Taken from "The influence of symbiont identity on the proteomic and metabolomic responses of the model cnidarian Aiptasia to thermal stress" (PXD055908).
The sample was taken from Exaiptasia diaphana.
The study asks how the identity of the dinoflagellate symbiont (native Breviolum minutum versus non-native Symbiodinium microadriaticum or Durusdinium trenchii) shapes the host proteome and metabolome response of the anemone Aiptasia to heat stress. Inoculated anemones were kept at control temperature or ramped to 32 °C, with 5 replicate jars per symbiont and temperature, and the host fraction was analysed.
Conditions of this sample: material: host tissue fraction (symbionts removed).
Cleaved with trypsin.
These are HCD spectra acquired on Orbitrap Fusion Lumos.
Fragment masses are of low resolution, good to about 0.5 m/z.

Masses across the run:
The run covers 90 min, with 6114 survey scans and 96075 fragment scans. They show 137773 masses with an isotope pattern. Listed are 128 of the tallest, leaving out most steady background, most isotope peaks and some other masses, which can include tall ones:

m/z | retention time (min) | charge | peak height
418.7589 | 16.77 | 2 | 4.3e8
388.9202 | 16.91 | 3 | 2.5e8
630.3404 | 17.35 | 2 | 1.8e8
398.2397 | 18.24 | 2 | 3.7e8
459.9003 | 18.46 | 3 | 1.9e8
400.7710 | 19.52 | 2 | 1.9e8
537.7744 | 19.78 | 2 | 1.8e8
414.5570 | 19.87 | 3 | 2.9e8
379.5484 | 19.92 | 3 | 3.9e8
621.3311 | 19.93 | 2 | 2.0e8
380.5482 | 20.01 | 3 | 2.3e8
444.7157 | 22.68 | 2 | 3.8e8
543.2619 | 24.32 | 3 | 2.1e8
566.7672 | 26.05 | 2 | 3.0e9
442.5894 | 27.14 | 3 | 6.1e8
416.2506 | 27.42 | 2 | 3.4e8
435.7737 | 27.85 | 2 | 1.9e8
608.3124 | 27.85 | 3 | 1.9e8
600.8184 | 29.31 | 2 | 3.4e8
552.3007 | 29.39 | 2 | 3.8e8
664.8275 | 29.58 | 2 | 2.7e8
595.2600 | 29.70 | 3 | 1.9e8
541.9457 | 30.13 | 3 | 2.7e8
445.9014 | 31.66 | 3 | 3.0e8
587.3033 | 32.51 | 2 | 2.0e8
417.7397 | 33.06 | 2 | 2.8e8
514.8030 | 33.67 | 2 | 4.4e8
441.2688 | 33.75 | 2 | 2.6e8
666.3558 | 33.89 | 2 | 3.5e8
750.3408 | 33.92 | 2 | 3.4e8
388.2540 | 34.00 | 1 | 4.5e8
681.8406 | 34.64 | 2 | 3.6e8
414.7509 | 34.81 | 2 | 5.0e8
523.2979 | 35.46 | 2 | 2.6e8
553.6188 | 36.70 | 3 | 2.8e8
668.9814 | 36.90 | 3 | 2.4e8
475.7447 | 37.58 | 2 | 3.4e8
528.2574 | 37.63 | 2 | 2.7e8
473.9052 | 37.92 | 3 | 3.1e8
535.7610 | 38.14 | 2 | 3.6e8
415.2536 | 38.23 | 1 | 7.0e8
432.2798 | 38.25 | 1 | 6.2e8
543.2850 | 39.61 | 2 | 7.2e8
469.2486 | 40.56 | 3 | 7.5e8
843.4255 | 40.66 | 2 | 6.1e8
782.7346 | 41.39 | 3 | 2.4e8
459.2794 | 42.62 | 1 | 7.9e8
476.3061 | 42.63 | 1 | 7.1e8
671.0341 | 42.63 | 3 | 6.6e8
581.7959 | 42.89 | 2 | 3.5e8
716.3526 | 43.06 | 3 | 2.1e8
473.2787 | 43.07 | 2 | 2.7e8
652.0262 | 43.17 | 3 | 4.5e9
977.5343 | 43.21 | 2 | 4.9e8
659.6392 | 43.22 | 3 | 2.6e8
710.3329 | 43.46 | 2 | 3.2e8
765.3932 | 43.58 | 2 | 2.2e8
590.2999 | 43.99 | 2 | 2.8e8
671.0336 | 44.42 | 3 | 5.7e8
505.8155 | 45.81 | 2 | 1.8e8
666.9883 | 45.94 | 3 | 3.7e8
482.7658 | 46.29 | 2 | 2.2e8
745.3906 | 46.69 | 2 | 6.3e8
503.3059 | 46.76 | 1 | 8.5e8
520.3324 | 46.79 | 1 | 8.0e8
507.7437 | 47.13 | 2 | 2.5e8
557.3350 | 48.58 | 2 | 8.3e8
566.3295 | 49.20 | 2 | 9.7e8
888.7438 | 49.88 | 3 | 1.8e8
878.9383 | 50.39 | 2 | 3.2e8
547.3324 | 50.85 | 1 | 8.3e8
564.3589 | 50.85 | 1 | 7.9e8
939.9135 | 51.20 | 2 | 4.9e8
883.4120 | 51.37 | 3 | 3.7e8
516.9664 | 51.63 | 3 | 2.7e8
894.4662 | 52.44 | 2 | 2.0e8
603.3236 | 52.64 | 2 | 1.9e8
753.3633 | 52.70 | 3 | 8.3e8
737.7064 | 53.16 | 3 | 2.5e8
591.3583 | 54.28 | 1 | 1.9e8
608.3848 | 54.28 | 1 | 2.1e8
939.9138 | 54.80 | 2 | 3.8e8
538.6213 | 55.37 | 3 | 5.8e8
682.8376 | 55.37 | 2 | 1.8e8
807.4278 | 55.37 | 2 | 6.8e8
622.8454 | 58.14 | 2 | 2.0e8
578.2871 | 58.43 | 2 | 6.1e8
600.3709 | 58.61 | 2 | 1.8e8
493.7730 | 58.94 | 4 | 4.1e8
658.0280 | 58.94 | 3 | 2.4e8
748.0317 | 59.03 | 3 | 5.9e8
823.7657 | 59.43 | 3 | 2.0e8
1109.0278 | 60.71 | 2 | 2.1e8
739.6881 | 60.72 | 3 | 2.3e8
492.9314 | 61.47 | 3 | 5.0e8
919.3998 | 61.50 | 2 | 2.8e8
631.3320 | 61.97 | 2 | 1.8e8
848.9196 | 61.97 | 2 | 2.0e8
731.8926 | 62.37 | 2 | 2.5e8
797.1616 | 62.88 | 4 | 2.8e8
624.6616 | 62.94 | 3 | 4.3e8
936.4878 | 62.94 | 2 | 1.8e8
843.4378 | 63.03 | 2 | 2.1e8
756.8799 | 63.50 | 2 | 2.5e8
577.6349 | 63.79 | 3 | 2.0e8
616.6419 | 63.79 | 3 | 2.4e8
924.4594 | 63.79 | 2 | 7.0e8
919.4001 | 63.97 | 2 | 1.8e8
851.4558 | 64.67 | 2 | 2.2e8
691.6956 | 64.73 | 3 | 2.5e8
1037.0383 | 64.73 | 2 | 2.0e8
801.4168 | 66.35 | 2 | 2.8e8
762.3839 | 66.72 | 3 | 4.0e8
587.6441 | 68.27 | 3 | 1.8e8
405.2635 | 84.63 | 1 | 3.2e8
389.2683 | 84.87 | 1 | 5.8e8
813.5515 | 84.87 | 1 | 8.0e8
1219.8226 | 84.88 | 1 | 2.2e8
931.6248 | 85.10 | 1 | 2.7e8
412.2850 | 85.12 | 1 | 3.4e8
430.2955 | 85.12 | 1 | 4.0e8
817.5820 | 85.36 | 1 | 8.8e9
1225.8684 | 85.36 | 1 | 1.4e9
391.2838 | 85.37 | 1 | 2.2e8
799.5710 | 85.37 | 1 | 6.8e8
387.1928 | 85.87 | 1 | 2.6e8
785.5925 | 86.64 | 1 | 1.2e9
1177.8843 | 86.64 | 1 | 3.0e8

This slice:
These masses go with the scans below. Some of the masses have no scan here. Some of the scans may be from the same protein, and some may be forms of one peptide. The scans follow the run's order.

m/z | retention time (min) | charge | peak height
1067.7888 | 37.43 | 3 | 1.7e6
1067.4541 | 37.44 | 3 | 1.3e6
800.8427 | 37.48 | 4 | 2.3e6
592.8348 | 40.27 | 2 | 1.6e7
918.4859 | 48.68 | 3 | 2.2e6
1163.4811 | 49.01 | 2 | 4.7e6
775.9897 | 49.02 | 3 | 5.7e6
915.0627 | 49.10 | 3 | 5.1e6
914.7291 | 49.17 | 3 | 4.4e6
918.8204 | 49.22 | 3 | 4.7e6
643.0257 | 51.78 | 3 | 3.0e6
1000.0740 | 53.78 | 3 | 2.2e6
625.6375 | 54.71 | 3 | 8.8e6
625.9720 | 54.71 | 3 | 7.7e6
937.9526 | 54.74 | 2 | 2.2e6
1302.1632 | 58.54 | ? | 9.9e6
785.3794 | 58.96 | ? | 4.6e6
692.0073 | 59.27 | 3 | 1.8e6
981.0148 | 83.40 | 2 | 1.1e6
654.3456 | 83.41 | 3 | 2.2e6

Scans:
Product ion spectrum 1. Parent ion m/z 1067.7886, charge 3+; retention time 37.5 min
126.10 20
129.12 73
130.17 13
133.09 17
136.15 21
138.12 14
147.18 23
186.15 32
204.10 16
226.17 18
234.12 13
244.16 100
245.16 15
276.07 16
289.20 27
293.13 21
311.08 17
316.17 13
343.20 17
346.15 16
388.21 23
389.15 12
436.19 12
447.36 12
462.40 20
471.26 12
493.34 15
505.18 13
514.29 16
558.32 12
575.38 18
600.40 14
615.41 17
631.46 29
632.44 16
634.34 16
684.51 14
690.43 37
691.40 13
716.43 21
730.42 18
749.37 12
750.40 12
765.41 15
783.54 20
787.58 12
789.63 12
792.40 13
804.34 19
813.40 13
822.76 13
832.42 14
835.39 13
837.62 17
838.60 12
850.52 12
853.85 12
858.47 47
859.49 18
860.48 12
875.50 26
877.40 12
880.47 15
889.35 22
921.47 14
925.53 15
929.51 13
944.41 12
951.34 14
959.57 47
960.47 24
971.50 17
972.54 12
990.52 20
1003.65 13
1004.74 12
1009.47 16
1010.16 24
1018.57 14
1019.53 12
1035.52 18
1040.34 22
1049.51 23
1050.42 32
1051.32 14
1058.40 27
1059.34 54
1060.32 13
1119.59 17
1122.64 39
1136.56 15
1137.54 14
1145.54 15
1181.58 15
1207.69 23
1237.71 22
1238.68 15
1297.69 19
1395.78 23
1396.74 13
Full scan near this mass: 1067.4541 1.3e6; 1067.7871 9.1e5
Peptide: GKC[+57.0215]TQDGKNFAC[+57.0215]DC[+57.0215]YGTDYTGAVC[+57.0215]QVPK with an M+1 precursor
Confidence: highly likely
From: Neurexin-4 (A0A913WRN9)
Interpreted peaks:
- 244.16: y2
- 129.12: y1-H2O
- 858.47: y8
- 959.57: y9
- 1122.64: y10
- 690.43: b6
- 186.15: b2
- 631.46: y5
- 875.50: b8
- 960.47: y9 13C
- 1207.69: b11
- 147.18: y1
- 1395.78: y13
- 1237.71: y11
- 136.15: imm(Y)
- 783.54: y7-H2O
- 859.49: y8 13C
- 575.38: b5
- 730.42: y6
- 1119.59: b10-NH3
- 343.20: y3
- 971.50: b9-H2O
- 346.15: b3
- 632.44: y5 13C
- 1238.68: y11 13C
- 1136.56: b10
- 684.51: b12 2+
- 691.40: b6 13C
- 1396.74: y13 13C
- 447.36: b4
- 558.32: b5-NH3

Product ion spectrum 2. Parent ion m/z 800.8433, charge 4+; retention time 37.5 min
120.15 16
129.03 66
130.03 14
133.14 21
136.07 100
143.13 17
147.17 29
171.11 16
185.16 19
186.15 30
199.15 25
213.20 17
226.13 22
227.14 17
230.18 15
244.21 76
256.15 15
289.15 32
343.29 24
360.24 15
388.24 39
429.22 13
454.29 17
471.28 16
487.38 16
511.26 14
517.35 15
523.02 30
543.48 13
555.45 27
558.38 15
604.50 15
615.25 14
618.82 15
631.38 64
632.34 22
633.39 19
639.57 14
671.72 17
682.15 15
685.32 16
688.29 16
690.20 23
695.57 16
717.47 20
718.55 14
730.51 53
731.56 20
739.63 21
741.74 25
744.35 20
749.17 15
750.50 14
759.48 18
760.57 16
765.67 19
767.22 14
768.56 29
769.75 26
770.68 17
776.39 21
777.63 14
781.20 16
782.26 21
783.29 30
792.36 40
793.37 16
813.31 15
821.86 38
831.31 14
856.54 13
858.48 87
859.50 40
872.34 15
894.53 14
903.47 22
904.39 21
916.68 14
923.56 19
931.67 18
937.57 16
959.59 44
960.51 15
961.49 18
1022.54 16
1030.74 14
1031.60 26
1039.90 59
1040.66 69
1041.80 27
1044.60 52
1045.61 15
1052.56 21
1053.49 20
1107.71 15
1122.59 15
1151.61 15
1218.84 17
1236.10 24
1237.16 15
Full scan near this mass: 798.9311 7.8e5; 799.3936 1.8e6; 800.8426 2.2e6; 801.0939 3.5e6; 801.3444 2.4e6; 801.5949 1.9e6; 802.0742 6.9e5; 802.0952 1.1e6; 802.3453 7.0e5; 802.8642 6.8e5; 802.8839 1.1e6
Peptide: GKC[+57.0215]TQDGKNFAC[+57.0215]DC[+57.0215]YGTDYTGAVC[+57.0215]QVPK
Confidence: almost certain
From: Neurexin-4 (A0A913WRN9)
Interpreted peaks:
- 136.07: imm(Y)
- 858.48: y8
- 244.21: y2
- 631.38: y5
- 1039.90: b18 2+
- 730.51: y6
- 959.59: y9
- 859.50: y8 13C
- 821.86: b14 2+
- 186.15: b2
- 147.17: y1
- 1236.10: b22 2+
- 343.29: y3
- 903.47: b15 2+
- 632.34: y5 13C
- 731.56: y6 13C
- 961.49: a9
- 454.29: y4-NH3
- 120.15: imm(F)
- 471.28: y4
- 604.50: b11 2+
- 960.51: y9 13C
- 1122.59: y10
- 429.22: b4-H2O

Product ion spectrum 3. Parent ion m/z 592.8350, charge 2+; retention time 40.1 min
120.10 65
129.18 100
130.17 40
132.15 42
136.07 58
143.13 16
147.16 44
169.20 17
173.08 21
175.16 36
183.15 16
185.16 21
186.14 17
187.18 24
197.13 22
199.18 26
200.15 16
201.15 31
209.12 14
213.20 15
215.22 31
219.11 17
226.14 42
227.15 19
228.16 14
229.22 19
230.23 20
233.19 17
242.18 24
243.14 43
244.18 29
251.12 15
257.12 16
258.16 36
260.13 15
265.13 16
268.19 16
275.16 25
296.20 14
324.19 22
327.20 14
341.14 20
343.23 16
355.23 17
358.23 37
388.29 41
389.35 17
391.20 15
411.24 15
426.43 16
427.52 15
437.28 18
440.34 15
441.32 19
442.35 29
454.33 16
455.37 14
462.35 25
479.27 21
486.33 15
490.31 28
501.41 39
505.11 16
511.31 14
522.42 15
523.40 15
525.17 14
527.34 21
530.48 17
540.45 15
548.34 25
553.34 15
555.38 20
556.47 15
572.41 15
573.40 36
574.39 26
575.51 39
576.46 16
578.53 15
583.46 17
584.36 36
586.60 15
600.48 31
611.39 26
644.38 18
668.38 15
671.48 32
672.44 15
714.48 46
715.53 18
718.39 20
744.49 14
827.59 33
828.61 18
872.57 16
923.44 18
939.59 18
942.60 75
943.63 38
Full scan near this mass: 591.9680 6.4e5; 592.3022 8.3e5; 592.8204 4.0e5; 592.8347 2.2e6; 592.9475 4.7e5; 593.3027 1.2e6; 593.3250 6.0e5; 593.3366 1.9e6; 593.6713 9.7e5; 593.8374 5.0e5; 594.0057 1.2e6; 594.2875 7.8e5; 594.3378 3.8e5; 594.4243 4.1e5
Peptide: NQDLNVLLQK
Confidence: almost certain
From: Neurexin-4 (A0A913WRN9)
Interpreted peaks:
- 129.18: y1-H2O
- 942.60: y8
- 714.48: y6
- 147.16: y1
- 243.14: b2
- 226.14: b2-NH3
- 388.29: y3
- 501.41: y4
- 943.63: y8 13C
- 358.23: b3
- 827.59: y7
- 215.22: a2
- 600.48: y5
- 275.16: y2
- 341.14: b3-NH3
- 828.61: y7 13C
- 715.53: y6 13C
- 583.46: y5-NH3
- 454.33: b4-NH3

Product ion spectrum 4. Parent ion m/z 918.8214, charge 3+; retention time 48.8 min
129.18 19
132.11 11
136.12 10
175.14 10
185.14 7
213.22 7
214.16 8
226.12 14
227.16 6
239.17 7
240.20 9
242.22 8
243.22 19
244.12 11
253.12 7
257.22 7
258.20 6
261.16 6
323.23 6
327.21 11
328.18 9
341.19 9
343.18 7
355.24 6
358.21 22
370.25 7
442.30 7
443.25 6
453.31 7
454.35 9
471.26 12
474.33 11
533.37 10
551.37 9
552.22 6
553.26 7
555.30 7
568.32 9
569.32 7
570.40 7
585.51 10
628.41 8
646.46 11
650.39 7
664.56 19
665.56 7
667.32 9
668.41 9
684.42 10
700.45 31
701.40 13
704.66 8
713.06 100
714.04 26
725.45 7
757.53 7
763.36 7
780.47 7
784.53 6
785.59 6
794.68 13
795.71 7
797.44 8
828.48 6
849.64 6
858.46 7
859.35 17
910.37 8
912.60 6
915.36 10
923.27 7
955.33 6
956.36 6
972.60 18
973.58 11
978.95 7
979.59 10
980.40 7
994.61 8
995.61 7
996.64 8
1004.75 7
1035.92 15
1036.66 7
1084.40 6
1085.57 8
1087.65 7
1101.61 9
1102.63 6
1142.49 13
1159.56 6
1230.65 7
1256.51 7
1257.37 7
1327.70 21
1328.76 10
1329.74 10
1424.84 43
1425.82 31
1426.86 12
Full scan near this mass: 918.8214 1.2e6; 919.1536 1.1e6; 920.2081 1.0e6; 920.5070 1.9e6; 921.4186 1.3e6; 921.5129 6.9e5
Peptide: NQDLNVLLQKYPPEEGSKPESVIR with an M+1 precursor
Confidence: almost certain
From: Neurexin-4 (A0A913WRN9)
Interpreted peaks:
- 713.06: y13 2+
- 1424.84: y13
- 1425.82: y13 13C
- 700.45: y6
- 358.21: b3
- 1327.70: y12
- 664.56: y12 2+
- 243.22: b2
- 972.60: y9
- 1035.92: y18 2+
- 226.12: b2-NH3
- 1142.49: y20 2+
- 701.40: y6 13C
- 794.68: y14 2+
- 471.26: b4
- 973.58: y9 13C
- 474.33: y4
- 1328.76: y12 13C
- 136.12: imm(Y)
- 684.42: b6
- 175.14: y1
- 667.32: b6-NH3
- 1101.61: y10
- 551.37: y10 2+
- 341.19: b3-NH3
- 568.32: b5-NH3
- 797.44: b7
- 780.47: b7-NH3
- 370.25: y3-NH3
- 1230.65: y11
- 453.31: b4-H2O
- 858.46: y15 2+
- 1102.63: y10 13C
- 828.48: y7

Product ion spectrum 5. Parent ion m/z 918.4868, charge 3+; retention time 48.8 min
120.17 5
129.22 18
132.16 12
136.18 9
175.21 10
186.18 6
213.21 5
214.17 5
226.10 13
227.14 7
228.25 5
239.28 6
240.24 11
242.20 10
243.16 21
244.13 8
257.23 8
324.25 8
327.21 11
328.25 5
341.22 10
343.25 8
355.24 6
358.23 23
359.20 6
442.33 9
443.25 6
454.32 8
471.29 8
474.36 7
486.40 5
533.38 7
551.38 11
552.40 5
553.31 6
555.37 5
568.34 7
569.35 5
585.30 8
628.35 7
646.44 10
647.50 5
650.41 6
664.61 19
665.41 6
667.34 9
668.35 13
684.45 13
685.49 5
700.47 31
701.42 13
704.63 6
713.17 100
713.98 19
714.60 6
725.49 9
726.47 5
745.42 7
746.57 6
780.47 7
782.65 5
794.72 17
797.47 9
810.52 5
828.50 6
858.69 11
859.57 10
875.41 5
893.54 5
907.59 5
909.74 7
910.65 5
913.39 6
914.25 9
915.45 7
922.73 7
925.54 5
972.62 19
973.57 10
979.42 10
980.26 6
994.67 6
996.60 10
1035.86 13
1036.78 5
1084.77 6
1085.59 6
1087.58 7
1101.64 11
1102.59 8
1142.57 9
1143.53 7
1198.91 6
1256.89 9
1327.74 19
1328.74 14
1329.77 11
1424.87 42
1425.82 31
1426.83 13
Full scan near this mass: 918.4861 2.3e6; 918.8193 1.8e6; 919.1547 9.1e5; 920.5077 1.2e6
Peptide: NQDLNVLLQKYPPEEGSKPESVIR
Confidence: almost certain
From: Neurexin-4 (A0A913WRN9)
Interpreted peaks:
- 713.17: y13 2+
- 1424.87: y13
- 700.47: y6
- 1425.82: y13 13C
- 358.23: b3
- 243.16: b2
- 972.62: y9
- 664.61: y12 2+
- 1327.74: y12
- 794.72: y14 2+
- 1328.74: y12 13C
- 684.45: b6
- 1035.86: y18 2+
- 226.10: b2-NH3
- 701.42: y6 13C
- 858.69: y15 2+
- 551.38: y10 2+
- 1101.64: y10
- 175.21: y1
- 341.22: b3-NH3
- 973.57: y9 13C
- 979.42: y17 2+
- 1142.57: y20 2+
- 667.34: b6-NH3
- 797.47: b7
- 136.18: imm(Y)
- 1102.59: y10 13C
- 585.30: b5
- 471.29: b4
- 454.32: b4-NH3
- 474.36: y4
- 568.34: b5-NH3
- 780.47: b7-NH3
- 922.73: y16 2+
- 828.50: y7
- 1198.91: y21 2+
- 359.20: b3 13C
- 685.49: b6 13C
- 810.52: y7-H2O
- 893.54: b8-NH3

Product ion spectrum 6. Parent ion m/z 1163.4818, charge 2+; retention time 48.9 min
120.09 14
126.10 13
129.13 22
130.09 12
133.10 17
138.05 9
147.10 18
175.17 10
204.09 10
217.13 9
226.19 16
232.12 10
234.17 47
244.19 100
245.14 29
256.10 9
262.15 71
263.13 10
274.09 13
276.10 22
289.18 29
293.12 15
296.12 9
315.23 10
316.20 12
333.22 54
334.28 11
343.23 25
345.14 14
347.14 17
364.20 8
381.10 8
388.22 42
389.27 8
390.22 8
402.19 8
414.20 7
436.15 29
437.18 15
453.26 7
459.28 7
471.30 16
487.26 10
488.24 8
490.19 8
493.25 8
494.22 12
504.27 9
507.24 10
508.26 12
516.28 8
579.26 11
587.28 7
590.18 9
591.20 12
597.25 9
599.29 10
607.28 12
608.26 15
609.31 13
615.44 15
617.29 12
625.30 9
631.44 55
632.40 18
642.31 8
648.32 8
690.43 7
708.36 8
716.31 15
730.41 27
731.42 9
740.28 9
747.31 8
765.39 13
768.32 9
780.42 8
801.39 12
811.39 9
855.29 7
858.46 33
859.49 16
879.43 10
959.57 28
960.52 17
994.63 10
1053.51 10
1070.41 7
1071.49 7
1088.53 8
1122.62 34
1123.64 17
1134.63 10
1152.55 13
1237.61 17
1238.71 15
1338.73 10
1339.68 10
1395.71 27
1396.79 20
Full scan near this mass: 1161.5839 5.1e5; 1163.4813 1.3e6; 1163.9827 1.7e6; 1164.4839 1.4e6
Relative to scan 2, the neutral mass is about 874.40 Da lighter. Shared peaks include scan 2's y2, y3, y4, y5, y6, y8, y9 and y10.
Peptide: NFAC[+57.0215]DC[+57.0215]YGTDYTGAVC[+57.0215]QVPK
Confidence: almost certain
From: Neurexin-4 (A0A913WRN9)
Interpreted peaks:
- 244.19: y2
- 262.15: b2
- 631.44: y5
- 333.22: b3
- 234.17: a2
- 1122.62: y10
- 858.46: y8
- 959.57: y9
- 730.41: y6
- 1395.71: y13
- 343.23: y3
- 129.13: y1-H2O
- 1396.79: y13 13C
- 147.10: y1
- 632.40: y5 13C
- 960.52: y9 13C
- 1237.61: y11
- 1123.64: y10 13C
- 226.19: y2-H2O
- 859.49: y8 13C
- 471.30: y4
- 608.26: b5
- 1238.71: y11 13C
- 120.09: imm(F)
- 801.39: y7
- 591.20: b5-NH3
- 316.20: b3-NH3
- 315.23: b3-H2O
- 1339.68: y12 13C
- 1338.73: y12
- 740.28: a6
- 768.32: b6
- 590.18: b5-H2O
- 731.42: y6 13C
- 493.25: b4
- 453.26: y4-H2O

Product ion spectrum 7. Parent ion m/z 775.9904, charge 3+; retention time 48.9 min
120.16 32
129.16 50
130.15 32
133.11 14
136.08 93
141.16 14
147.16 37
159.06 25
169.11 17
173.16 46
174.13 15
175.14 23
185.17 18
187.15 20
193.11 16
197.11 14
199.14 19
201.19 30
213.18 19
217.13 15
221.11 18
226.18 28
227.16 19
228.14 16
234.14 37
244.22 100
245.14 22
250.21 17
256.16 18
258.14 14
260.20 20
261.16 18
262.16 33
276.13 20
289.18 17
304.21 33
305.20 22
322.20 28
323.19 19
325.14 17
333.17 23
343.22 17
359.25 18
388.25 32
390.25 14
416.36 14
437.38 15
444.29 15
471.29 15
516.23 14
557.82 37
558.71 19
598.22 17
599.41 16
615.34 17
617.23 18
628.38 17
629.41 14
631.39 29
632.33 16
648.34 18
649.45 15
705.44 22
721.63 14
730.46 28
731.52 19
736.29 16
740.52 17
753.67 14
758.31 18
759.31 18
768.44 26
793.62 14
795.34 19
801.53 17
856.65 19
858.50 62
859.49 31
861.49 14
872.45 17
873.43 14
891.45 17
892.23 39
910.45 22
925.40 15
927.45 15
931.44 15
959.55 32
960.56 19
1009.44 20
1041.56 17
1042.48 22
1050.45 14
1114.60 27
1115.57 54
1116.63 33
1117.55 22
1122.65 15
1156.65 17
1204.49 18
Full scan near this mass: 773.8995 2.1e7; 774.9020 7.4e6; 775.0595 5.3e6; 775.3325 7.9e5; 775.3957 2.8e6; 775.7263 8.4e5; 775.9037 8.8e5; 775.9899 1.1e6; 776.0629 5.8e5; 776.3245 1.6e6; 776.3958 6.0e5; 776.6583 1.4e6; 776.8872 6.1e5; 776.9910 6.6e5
Same neutral mass as scan 6, at another charge and at about the same time. The peaks in common include that scan's y3, y4, y5, y6, y7, y8, y9 and y10.
Peptide: NFAC[+57.0215]DC[+57.0215]YGTDYTGAVC[+57.0215]QVPK
Confidence: almost certain
From: Neurexin-4 (A0A913WRN9)
Interpreted peaks:
- 244.22: y2
- 136.08: imm(Y)
- 858.50: y8
- 129.16: y1-H2O
- 234.14: a2
- 147.16: y1
- 262.16: b2
- 120.16: imm(F)
- 959.55: y9
- 859.49: y8 13C
- 631.39: y5
- 730.46: y6
- 226.18: y2-H2O
- 333.17: b3
- 960.56: y9 13C
- 1204.49: b10
- 801.53: y7
- 343.22: y3
- 471.29: y4
- 931.44: b7
- 1122.65: y10

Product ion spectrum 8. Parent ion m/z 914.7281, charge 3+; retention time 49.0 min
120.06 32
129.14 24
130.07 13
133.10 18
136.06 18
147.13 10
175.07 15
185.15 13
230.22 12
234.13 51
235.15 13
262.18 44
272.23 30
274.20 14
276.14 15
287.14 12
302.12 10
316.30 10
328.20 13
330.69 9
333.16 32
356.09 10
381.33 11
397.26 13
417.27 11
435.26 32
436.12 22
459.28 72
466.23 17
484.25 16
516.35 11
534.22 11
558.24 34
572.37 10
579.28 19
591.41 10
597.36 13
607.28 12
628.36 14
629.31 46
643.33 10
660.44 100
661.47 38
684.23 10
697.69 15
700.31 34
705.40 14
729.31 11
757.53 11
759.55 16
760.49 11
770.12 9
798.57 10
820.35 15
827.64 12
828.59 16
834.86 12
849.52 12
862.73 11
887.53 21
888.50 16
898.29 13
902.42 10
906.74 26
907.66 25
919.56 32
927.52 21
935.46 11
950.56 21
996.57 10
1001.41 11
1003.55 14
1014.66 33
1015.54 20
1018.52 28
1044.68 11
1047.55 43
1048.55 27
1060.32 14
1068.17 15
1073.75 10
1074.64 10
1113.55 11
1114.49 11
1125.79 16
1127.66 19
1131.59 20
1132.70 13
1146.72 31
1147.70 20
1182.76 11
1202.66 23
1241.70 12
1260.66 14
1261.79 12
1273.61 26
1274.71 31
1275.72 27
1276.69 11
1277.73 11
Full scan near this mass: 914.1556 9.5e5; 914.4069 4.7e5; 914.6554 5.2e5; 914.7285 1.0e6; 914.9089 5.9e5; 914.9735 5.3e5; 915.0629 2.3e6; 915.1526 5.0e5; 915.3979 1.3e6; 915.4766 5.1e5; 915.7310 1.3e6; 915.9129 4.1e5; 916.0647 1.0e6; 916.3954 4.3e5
Compared with scan 7, the neutral mass is about 416.21 Da heavier. Shared peaks include that scan's b2 and b3. Moved by the same mass: that scan's y2 to 660.44 (y5 here), y3 to 759.55 (y6 here), y4 to 887.53 (y7 here), y5 to 1047.55 (y8 here), y6 to 1146.72 (y9 here).
Peptide: NFAC[+57.0215]DC[+57.0215]YGTDYTGAVC[+57.0215]QVPKYPR
Confidence: almost certain
From: Neurexin-4 (A0A913WRN9)
Interpreted peaks:
- 660.44: y5
- 459.28: y12 3+
- 234.13: a2
- 262.18: b2
- 1047.55: y8
- 661.47: y5 13C
- 120.06: imm(F)
- 919.56: b16-H2O 2+
- 333.16: b3
- 435.26: y3
- 1146.72: y9
- 1274.71: y11
- 272.23: y2
- 1048.55: y8 13C
- 1275.72: y11 13C
- 906.74: y16 2+
- 887.53: y7
- 1147.70: y9 13C
- 136.06: imm(Y)
- 1125.79: y19 2+
- 759.55: y6
- 175.07: y1
- 1068.17: y18 2+
- 827.64: y14 2+
- 417.27: y3-H2O
- 684.23: b11 2+
- 770.12: y13 2+

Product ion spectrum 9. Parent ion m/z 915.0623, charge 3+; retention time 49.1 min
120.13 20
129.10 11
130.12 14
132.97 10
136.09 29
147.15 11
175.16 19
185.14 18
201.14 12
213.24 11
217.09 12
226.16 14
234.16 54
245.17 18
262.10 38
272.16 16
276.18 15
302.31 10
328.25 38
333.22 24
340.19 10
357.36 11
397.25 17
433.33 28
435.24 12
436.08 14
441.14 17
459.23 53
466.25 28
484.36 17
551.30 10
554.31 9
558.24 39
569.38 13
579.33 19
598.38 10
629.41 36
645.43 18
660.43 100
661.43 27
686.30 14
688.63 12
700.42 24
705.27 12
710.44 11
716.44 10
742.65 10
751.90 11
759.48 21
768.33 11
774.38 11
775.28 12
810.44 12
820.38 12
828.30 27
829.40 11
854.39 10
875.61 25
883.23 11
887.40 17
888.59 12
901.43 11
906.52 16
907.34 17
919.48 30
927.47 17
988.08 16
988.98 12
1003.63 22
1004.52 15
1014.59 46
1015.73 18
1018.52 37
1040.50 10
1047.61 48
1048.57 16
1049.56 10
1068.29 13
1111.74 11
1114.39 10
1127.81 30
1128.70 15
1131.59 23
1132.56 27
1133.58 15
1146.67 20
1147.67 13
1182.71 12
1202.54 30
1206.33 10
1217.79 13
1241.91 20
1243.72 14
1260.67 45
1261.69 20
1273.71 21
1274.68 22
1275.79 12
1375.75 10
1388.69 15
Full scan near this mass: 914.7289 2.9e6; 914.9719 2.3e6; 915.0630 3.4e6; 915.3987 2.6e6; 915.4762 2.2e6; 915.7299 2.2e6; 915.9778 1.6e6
Peptide: NFAC[+57.0215]DC[+57.0215]YGTDYTGAVC[+57.0215]QVPKYPR with an M+1 precursor
Confidence: almost certain
From: Neurexin-4 (A0A913WRN9)
Interpreted peaks:
- 660.43: y5
- 234.16: a2
- 459.23: y12 3+
- 1047.61: y8
- 262.10: b2
- 919.48: b16-H2O 2+
- 136.09: imm(Y)
- 661.43: y5 13C
- 333.22: b3
- 1274.68: y11
- 759.48: y6
- 120.13: imm(F)
- 1146.67: y9
- 175.16: y1
- 245.17: b2-NH3
- 887.40: y7
- 1048.57: y8 13C
- 272.16: y2
- 906.52: y16 2+
- 988.08: y17 2+
- 1147.67: y9 13C
- 1217.79: y10
- 1068.29: y18 2+
- 688.63: y12 2+
- 888.59: y7 13C
- 435.24: y3
- 1275.79: y11 13C
- 768.33: b6
- 1375.75: y12

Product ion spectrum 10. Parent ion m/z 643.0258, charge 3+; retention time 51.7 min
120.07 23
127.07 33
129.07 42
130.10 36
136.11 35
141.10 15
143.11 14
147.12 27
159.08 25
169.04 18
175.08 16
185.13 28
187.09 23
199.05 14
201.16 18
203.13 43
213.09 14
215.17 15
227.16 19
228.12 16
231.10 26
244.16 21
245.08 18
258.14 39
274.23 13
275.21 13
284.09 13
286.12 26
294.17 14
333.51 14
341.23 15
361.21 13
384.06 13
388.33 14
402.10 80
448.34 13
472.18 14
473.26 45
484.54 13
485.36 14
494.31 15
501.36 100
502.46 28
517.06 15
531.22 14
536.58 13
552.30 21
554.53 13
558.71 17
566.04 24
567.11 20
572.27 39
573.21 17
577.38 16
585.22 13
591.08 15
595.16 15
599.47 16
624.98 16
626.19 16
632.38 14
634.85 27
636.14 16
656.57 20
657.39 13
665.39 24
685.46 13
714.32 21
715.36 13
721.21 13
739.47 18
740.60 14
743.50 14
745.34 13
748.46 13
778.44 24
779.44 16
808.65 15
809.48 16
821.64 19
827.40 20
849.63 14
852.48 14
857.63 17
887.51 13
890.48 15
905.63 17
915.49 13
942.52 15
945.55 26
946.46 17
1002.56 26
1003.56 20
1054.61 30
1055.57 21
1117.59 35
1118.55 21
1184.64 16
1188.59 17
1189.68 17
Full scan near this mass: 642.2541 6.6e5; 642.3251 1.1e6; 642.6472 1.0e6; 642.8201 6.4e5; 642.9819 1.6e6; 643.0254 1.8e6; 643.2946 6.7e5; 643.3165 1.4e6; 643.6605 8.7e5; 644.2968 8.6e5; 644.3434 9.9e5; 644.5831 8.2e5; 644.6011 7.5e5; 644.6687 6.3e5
Compared with scan 3, the neutral mass is about 742.40 Da heavier. The peaks in common include scan 3's y1, y2, y3, y4 and y8.
Peptide: VWTEVKNQDLNVLLQK
Confidence: almost certain
From: Neurexin-4 (A0A913WRN9)
Interpreted peaks:
- 501.36: y4
- 129.07: y1-H2O
- 258.14: a2
- 502.46: y4 13C
- 147.12: y1
- 286.12: b2
- 159.08: imm(W)
- 714.32: y6 or b12 2+
- 827.40: y7 or b14 2+
- 821.64: y14 2+
- 1184.64: y10
- 942.52: y8
- 743.50: b6
- 388.33: y3
- 275.21: y2

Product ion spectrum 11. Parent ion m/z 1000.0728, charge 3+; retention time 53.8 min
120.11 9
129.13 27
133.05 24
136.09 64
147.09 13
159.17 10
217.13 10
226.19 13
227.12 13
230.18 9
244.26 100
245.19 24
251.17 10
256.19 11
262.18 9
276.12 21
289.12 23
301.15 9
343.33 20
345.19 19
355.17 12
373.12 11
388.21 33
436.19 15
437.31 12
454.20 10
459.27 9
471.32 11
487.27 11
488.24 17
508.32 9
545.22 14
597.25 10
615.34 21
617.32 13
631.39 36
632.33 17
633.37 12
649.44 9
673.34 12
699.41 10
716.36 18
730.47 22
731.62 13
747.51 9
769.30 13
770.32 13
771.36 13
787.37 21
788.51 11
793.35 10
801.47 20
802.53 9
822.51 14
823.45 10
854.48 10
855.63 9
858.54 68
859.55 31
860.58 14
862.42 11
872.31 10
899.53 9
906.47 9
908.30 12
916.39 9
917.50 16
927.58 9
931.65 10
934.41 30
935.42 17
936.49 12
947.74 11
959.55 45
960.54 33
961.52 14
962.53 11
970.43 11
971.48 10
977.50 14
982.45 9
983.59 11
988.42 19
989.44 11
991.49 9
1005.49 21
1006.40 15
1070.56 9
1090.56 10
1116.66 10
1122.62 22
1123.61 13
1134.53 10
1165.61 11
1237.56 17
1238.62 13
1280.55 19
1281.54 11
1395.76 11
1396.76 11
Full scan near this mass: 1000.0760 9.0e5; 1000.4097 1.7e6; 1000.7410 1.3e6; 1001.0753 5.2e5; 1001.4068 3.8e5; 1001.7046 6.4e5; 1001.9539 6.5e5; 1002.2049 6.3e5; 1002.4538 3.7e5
Relative to scan 2, the neutral mass is about 202.15 Da lighter. The peaks in common include scan 2's y2, y3, y4, y5, y6, y8, y9 and y10.
Peptide: C[+39.9949]TQDGKNFAC[+57.0215]DC[+57.0215]YGTDYTGAVC[+57.0215]QVPK
Confidence: more likely than not
From: Neurexin-4 (A0A913WRN9), if the peptide is right
Interpreted peaks:
- 244.26: y2
- 858.54: y8
- 136.09: imm(Y)
- 959.55: y9
- 631.39: y5
- 960.54: y9 13C
- 859.55: y8 13C
- 934.41: b8
- 129.13: y1-H2O
- 1122.62: y10
- 730.47: y6
- 1005.49: b9
- 787.37: b7
- 343.33: y3
- 801.47: y7
- 1280.55: b11
- 345.19: a3
- 632.33: y5 13C
- 488.24: b4
- 1237.56: y11
- 935.42: b8 13C
- 917.50: y16 2+ or b8-NH3
- 1006.40: b9 13C
- 977.50: a9
- 545.22: b5
- 226.19: y2-H2O
- 147.09: y1
- 1238.62: y11 13C
- 731.62: y6 13C
- 1123.61: y10 13C
- 355.17: b3-H2O
- 673.34: b6
- 471.32: y4
- 373.12: b3
- 1281.54: b11 13C
- 1395.76: y13
- 788.51: b7 13C
- 1165.61: b10
- 1396.76: y13 13C
- 217.13: a2
- 916.39: b8-H2O
- 120.11: imm(F)
- 906.47: a8

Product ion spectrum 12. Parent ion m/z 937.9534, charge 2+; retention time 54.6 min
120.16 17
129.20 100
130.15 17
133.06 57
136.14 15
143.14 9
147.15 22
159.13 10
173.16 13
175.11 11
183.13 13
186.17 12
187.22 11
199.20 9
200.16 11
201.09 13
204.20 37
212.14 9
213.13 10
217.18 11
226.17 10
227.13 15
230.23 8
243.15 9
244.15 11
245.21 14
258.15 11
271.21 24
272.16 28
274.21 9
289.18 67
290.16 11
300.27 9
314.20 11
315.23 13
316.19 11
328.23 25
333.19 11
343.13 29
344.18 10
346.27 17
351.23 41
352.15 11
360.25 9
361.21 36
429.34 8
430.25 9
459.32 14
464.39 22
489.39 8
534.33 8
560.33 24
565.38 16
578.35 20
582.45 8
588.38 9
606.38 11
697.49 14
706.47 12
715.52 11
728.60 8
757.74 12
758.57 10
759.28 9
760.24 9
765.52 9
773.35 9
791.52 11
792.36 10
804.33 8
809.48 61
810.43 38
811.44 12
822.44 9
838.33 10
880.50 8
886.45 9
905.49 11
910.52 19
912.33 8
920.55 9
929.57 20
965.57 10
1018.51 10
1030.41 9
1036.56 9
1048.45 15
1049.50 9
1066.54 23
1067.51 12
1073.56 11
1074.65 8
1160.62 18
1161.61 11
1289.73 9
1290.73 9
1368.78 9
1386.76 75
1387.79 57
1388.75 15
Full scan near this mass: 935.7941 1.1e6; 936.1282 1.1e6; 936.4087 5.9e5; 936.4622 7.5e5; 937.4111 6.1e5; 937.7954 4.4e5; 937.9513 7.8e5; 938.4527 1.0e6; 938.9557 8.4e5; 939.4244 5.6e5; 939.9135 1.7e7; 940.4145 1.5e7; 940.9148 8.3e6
Peptide: EAC[+57.0215]KPESYTPFTLFGK
Confidence: almost certain
From: Neurexin-4 (A0A913WRN9)
Interpreted peaks:
- 129.20: y1-H2O
- 1386.76: y12
- 809.48: y7
- 1387.79: y12 13C
- 351.23: y3
- 810.43: y7 13C
- 204.20: y2
- 361.21: b3
- 343.13: b3-H2O
- 1066.54: b9
- 464.39: y4
- 147.15: y1
- 910.52: y8
- 1160.62: y10
- 120.16: imm(F)
- 565.38: y5
- 1048.45: b9-H2O
- 136.14: imm(Y)
- 201.09: b2
- 183.13: b2-H2O
- 173.16: a2
- 186.17: y2-H2O
- 1067.51: b9 13C
- 1073.56: y9
- 352.15: y3 13C
- 791.52: y7-H2O
- 1161.61: y10 13C
- 333.19: a3 or y3-H2O
- 1289.73: y11
- 489.39: b4
- 1074.65: y9 13C

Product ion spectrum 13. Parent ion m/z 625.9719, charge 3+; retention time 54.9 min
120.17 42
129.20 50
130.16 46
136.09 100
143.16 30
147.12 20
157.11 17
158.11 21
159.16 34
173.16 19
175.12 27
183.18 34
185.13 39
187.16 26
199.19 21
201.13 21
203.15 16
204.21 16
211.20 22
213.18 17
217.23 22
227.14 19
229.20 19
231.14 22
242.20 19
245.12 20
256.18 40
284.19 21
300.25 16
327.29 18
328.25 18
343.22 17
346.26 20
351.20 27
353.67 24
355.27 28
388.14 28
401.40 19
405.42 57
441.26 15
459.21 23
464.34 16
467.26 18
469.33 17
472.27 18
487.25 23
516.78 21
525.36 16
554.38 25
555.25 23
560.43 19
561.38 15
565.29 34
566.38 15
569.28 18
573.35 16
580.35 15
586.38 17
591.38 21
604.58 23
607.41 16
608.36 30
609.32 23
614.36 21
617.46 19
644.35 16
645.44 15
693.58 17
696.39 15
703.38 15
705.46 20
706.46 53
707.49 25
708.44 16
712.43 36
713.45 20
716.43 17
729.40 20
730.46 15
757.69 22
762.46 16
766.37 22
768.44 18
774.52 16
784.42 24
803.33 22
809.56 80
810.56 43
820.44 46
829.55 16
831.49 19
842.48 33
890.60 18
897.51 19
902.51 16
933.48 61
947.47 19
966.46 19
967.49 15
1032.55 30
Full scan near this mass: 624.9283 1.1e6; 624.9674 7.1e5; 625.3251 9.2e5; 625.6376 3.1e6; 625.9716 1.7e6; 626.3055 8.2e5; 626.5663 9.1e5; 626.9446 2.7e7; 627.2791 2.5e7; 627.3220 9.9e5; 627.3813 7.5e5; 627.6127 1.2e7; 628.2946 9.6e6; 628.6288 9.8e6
Peptide: EAC[+57.0215]KPESYTPFTLFGK with an M+1 precursor
Confidence: almost certain
From: Neurexin-4 (A0A913WRN9)
Interpreted peaks:
- 136.09: imm(Y)
- 809.56: y7
- 405.42: y7 2+
- 706.46: b12 2+
- 129.20: y1-H2O
- 810.56: y7 13C
- 120.17: imm(F)
- 712.43: y6
- 565.29: y5
- 351.20: y3
- 201.13: b2
- 713.45: y6 13C
- 147.12: y1
- 245.12: b4 2+
- 173.16: a2
- 569.28: b5-NH3
- 586.38: b5
- 464.34: y4
- 566.38: y5 13C

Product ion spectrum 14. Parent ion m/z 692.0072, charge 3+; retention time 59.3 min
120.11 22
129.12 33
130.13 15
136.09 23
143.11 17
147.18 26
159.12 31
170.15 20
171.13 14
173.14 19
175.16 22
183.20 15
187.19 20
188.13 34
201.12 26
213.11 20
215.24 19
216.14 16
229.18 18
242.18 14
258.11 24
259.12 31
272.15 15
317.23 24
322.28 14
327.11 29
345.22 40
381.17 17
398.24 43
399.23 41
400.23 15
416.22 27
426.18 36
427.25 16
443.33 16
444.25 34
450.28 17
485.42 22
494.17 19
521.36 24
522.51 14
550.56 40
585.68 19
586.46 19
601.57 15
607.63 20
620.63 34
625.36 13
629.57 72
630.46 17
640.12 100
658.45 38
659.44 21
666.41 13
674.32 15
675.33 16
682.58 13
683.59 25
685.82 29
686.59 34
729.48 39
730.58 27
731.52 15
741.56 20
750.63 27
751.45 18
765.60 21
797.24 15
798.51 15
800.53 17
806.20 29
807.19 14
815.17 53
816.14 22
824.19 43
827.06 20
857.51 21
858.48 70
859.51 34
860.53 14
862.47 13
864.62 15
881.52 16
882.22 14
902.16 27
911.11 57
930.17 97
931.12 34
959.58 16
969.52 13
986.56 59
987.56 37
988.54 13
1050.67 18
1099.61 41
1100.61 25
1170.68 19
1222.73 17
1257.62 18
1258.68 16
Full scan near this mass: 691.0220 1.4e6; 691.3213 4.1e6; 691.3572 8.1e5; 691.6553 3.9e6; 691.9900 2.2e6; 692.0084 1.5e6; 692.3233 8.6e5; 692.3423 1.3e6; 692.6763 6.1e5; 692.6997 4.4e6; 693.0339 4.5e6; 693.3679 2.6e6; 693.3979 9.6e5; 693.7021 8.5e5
Peptide: not identified

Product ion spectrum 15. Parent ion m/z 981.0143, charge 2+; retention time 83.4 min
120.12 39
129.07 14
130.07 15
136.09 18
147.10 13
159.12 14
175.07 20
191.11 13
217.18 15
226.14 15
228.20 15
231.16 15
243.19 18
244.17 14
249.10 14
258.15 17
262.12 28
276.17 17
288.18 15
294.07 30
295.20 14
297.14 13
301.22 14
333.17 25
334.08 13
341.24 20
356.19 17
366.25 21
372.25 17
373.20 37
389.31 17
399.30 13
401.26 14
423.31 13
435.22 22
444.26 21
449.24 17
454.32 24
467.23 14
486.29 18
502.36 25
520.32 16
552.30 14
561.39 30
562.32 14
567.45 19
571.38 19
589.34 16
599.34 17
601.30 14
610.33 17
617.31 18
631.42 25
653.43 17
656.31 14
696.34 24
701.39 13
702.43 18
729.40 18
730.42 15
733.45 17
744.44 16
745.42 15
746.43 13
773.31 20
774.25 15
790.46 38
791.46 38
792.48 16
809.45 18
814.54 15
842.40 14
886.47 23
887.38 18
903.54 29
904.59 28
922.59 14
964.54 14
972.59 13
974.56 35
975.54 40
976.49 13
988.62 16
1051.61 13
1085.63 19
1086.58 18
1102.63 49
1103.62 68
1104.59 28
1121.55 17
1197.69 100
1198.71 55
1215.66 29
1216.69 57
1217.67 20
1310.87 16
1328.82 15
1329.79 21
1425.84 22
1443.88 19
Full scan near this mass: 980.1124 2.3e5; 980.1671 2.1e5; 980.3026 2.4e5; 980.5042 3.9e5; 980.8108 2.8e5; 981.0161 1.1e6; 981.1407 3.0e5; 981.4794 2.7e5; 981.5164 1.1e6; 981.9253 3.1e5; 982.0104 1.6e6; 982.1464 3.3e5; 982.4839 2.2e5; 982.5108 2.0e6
Peptide: FNAWNLLQALGGDATTLR
Confidence: almost certain
From: Neurexin-4 (A0A913WRN9)
Interpreted peaks:
- 1102.63: y11
- 790.46: y8
- 974.56: y10
- 561.39: y5
- 903.54: y9
- 1215.66: y12
- 262.12: b2
- 333.17: b3
- 886.47: y9-NH3
- 1425.84: y14-NH3
- 175.07: y1
- 1085.63: y11-NH3
- 729.40: b6-NH3
- 389.31: y3
- 733.45: y7
- 372.25: y3-NH3
- 288.18: y2
- 1328.82: y13
- 562.32: y5 13C
- 159.12: imm(W)
- 842.40: b7-NH3
- 746.43: b6

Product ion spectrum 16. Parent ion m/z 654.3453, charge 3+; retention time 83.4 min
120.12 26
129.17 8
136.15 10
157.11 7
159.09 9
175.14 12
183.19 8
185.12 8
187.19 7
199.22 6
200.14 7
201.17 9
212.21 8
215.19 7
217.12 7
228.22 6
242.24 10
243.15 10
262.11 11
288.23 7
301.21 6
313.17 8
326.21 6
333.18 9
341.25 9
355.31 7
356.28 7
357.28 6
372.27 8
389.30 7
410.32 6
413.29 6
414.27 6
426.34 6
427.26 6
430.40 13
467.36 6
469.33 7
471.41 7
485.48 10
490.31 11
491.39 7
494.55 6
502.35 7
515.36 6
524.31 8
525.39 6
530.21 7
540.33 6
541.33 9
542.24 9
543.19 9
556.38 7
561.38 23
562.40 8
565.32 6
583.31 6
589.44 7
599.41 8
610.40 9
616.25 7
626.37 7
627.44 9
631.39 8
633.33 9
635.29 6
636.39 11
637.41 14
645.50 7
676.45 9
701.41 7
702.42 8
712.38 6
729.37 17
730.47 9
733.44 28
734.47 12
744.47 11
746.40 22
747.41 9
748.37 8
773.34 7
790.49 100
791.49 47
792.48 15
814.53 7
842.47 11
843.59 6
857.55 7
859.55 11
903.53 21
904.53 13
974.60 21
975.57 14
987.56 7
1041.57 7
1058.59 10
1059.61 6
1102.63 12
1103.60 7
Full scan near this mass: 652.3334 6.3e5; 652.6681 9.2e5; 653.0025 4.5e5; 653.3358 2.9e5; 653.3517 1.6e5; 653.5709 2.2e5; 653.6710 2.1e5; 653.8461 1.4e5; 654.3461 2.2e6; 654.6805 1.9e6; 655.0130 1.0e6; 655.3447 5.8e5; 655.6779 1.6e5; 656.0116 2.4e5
The same neutral mass as scan 15, in a different charge state and at about the same time. Recurring here: scan 15's y2, y3, y5, y7, y8, y9, y10 and y11.
Peptide: FNAWNLLQALGGDATTLR
Confidence: almost certain
From: Neurexin-4 (A0A913WRN9)
Interpreted peaks:
- 790.49: y8
- 791.49: y8 13C
- 733.44: y7
- 120.12: imm(F)
- 561.38: y5
- 746.40: b6
- 903.53: y9
- 974.60: y10
- 729.37: b6-NH3
- 975.57: y10 13C
- 904.53: y9 13C
- 175.14: y1
- 1102.63: y11
- 734.47: y7 13C
- 859.55: b7
- 262.11: b2
- 842.47: b7-NH3
- 490.31: y4
- 1058.59: b9
- 747.41: b6 13C
- 633.33: b5
- 676.45: y6
- 730.47: b6-NH3 13C
- 333.18: b3
- 159.09: imm(W)
- 599.41: y12-H2O 2+
- 372.27: y3-NH3
- 562.40: y5 13C
- 987.56: b8
- 616.25: b5-NH3
- 1041.57: b9-NH3
- 157.11: y1-H2O
- 1103.60: y11 13C
- 389.30: y3
- 288.23: y2
- 1059.61: b9 13C
- 843.59: b7-NH3 13C

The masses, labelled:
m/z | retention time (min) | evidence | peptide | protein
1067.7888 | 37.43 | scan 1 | GKC[+57.0215]TQDGKNFAC[+57.0215]DC[+57.0215]YGTDYTGAVC[+57.0215]QVPK with an M+1 precursor | Neurexin-4 (A0A913WRN9)
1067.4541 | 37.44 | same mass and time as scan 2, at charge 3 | GKC[+57.0215]TQDGKNFAC[+57.0215]DC[+57.0215]YGTDYTGAVC[+57.0215]QVPK | Neurexin-4 (A0A913WRN9)
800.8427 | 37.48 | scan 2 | GKC[+57.0215]TQDGKNFAC[+57.0215]DC[+57.0215]YGTDYTGAVC[+57.0215]QVPK | Neurexin-4 (A0A913WRN9)
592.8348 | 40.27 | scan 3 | NQDLNVLLQK | Neurexin-4 (A0A913WRN9)
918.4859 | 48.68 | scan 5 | NQDLNVLLQKYPPEEGSKPESVIR | Neurexin-4 (A0A913WRN9)
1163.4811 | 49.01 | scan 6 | NFAC[+57.0215]DC[+57.0215]YGTDYTGAVC[+57.0215]QVPK | Neurexin-4 (A0A913WRN9)
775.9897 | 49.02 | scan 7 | NFAC[+57.0215]DC[+57.0215]YGTDYTGAVC[+57.0215]QVPK | Neurexin-4 (A0A913WRN9)
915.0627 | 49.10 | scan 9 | NFAC[+57.0215]DC[+57.0215]YGTDYTGAVC[+57.0215]QVPKYPR with an M+1 precursor | Neurexin-4 (A0A913WRN9)
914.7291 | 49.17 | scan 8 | NFAC[+57.0215]DC[+57.0215]YGTDYTGAVC[+57.0215]QVPKYPR | Neurexin-4 (A0A913WRN9)
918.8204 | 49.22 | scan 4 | NQDLNVLLQKYPPEEGSKPESVIR with an M+1 precursor | Neurexin-4 (A0A913WRN9)
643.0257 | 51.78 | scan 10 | VWTEVKNQDLNVLLQK | Neurexin-4 (A0A913WRN9)
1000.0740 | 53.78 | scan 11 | C[+39.9949]TQDGKNFAC[+57.0215]DC[+57.0215]YGTDYTGAVC[+57.0215]QVPK (uncertain) | Neurexin-4 (A0A913WRN9), if the peptide is right
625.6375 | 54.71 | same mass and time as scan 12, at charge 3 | EAC[+57.0215]KPESYTPFTLFGK | Neurexin-4 (A0A913WRN9)
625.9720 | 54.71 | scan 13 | EAC[+57.0215]KPESYTPFTLFGK with an M+1 precursor | Neurexin-4 (A0A913WRN9)
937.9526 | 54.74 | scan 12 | EAC[+57.0215]KPESYTPFTLFGK | Neurexin-4 (A0A913WRN9)
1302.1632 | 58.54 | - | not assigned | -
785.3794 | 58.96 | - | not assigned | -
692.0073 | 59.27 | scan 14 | not assigned | -
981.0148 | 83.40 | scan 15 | FNAWNLLQALGGDATTLR | Neurexin-4 (A0A913WRN9)
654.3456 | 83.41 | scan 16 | FNAWNLLQALGGDATTLR | Neurexin-4 (A0A913WRN9)

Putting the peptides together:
- Scans 1, 2, 3, 4, 5, 6, 7, 8, 9, 10, 12, 13, 15 and 16: 8 peptides of Neurexin-4 (A0A913WRN9). These scans cover residues 187-204, 210-225, 394-424 and 474-503 of its 1166 residues. Scan 11 may belong here too.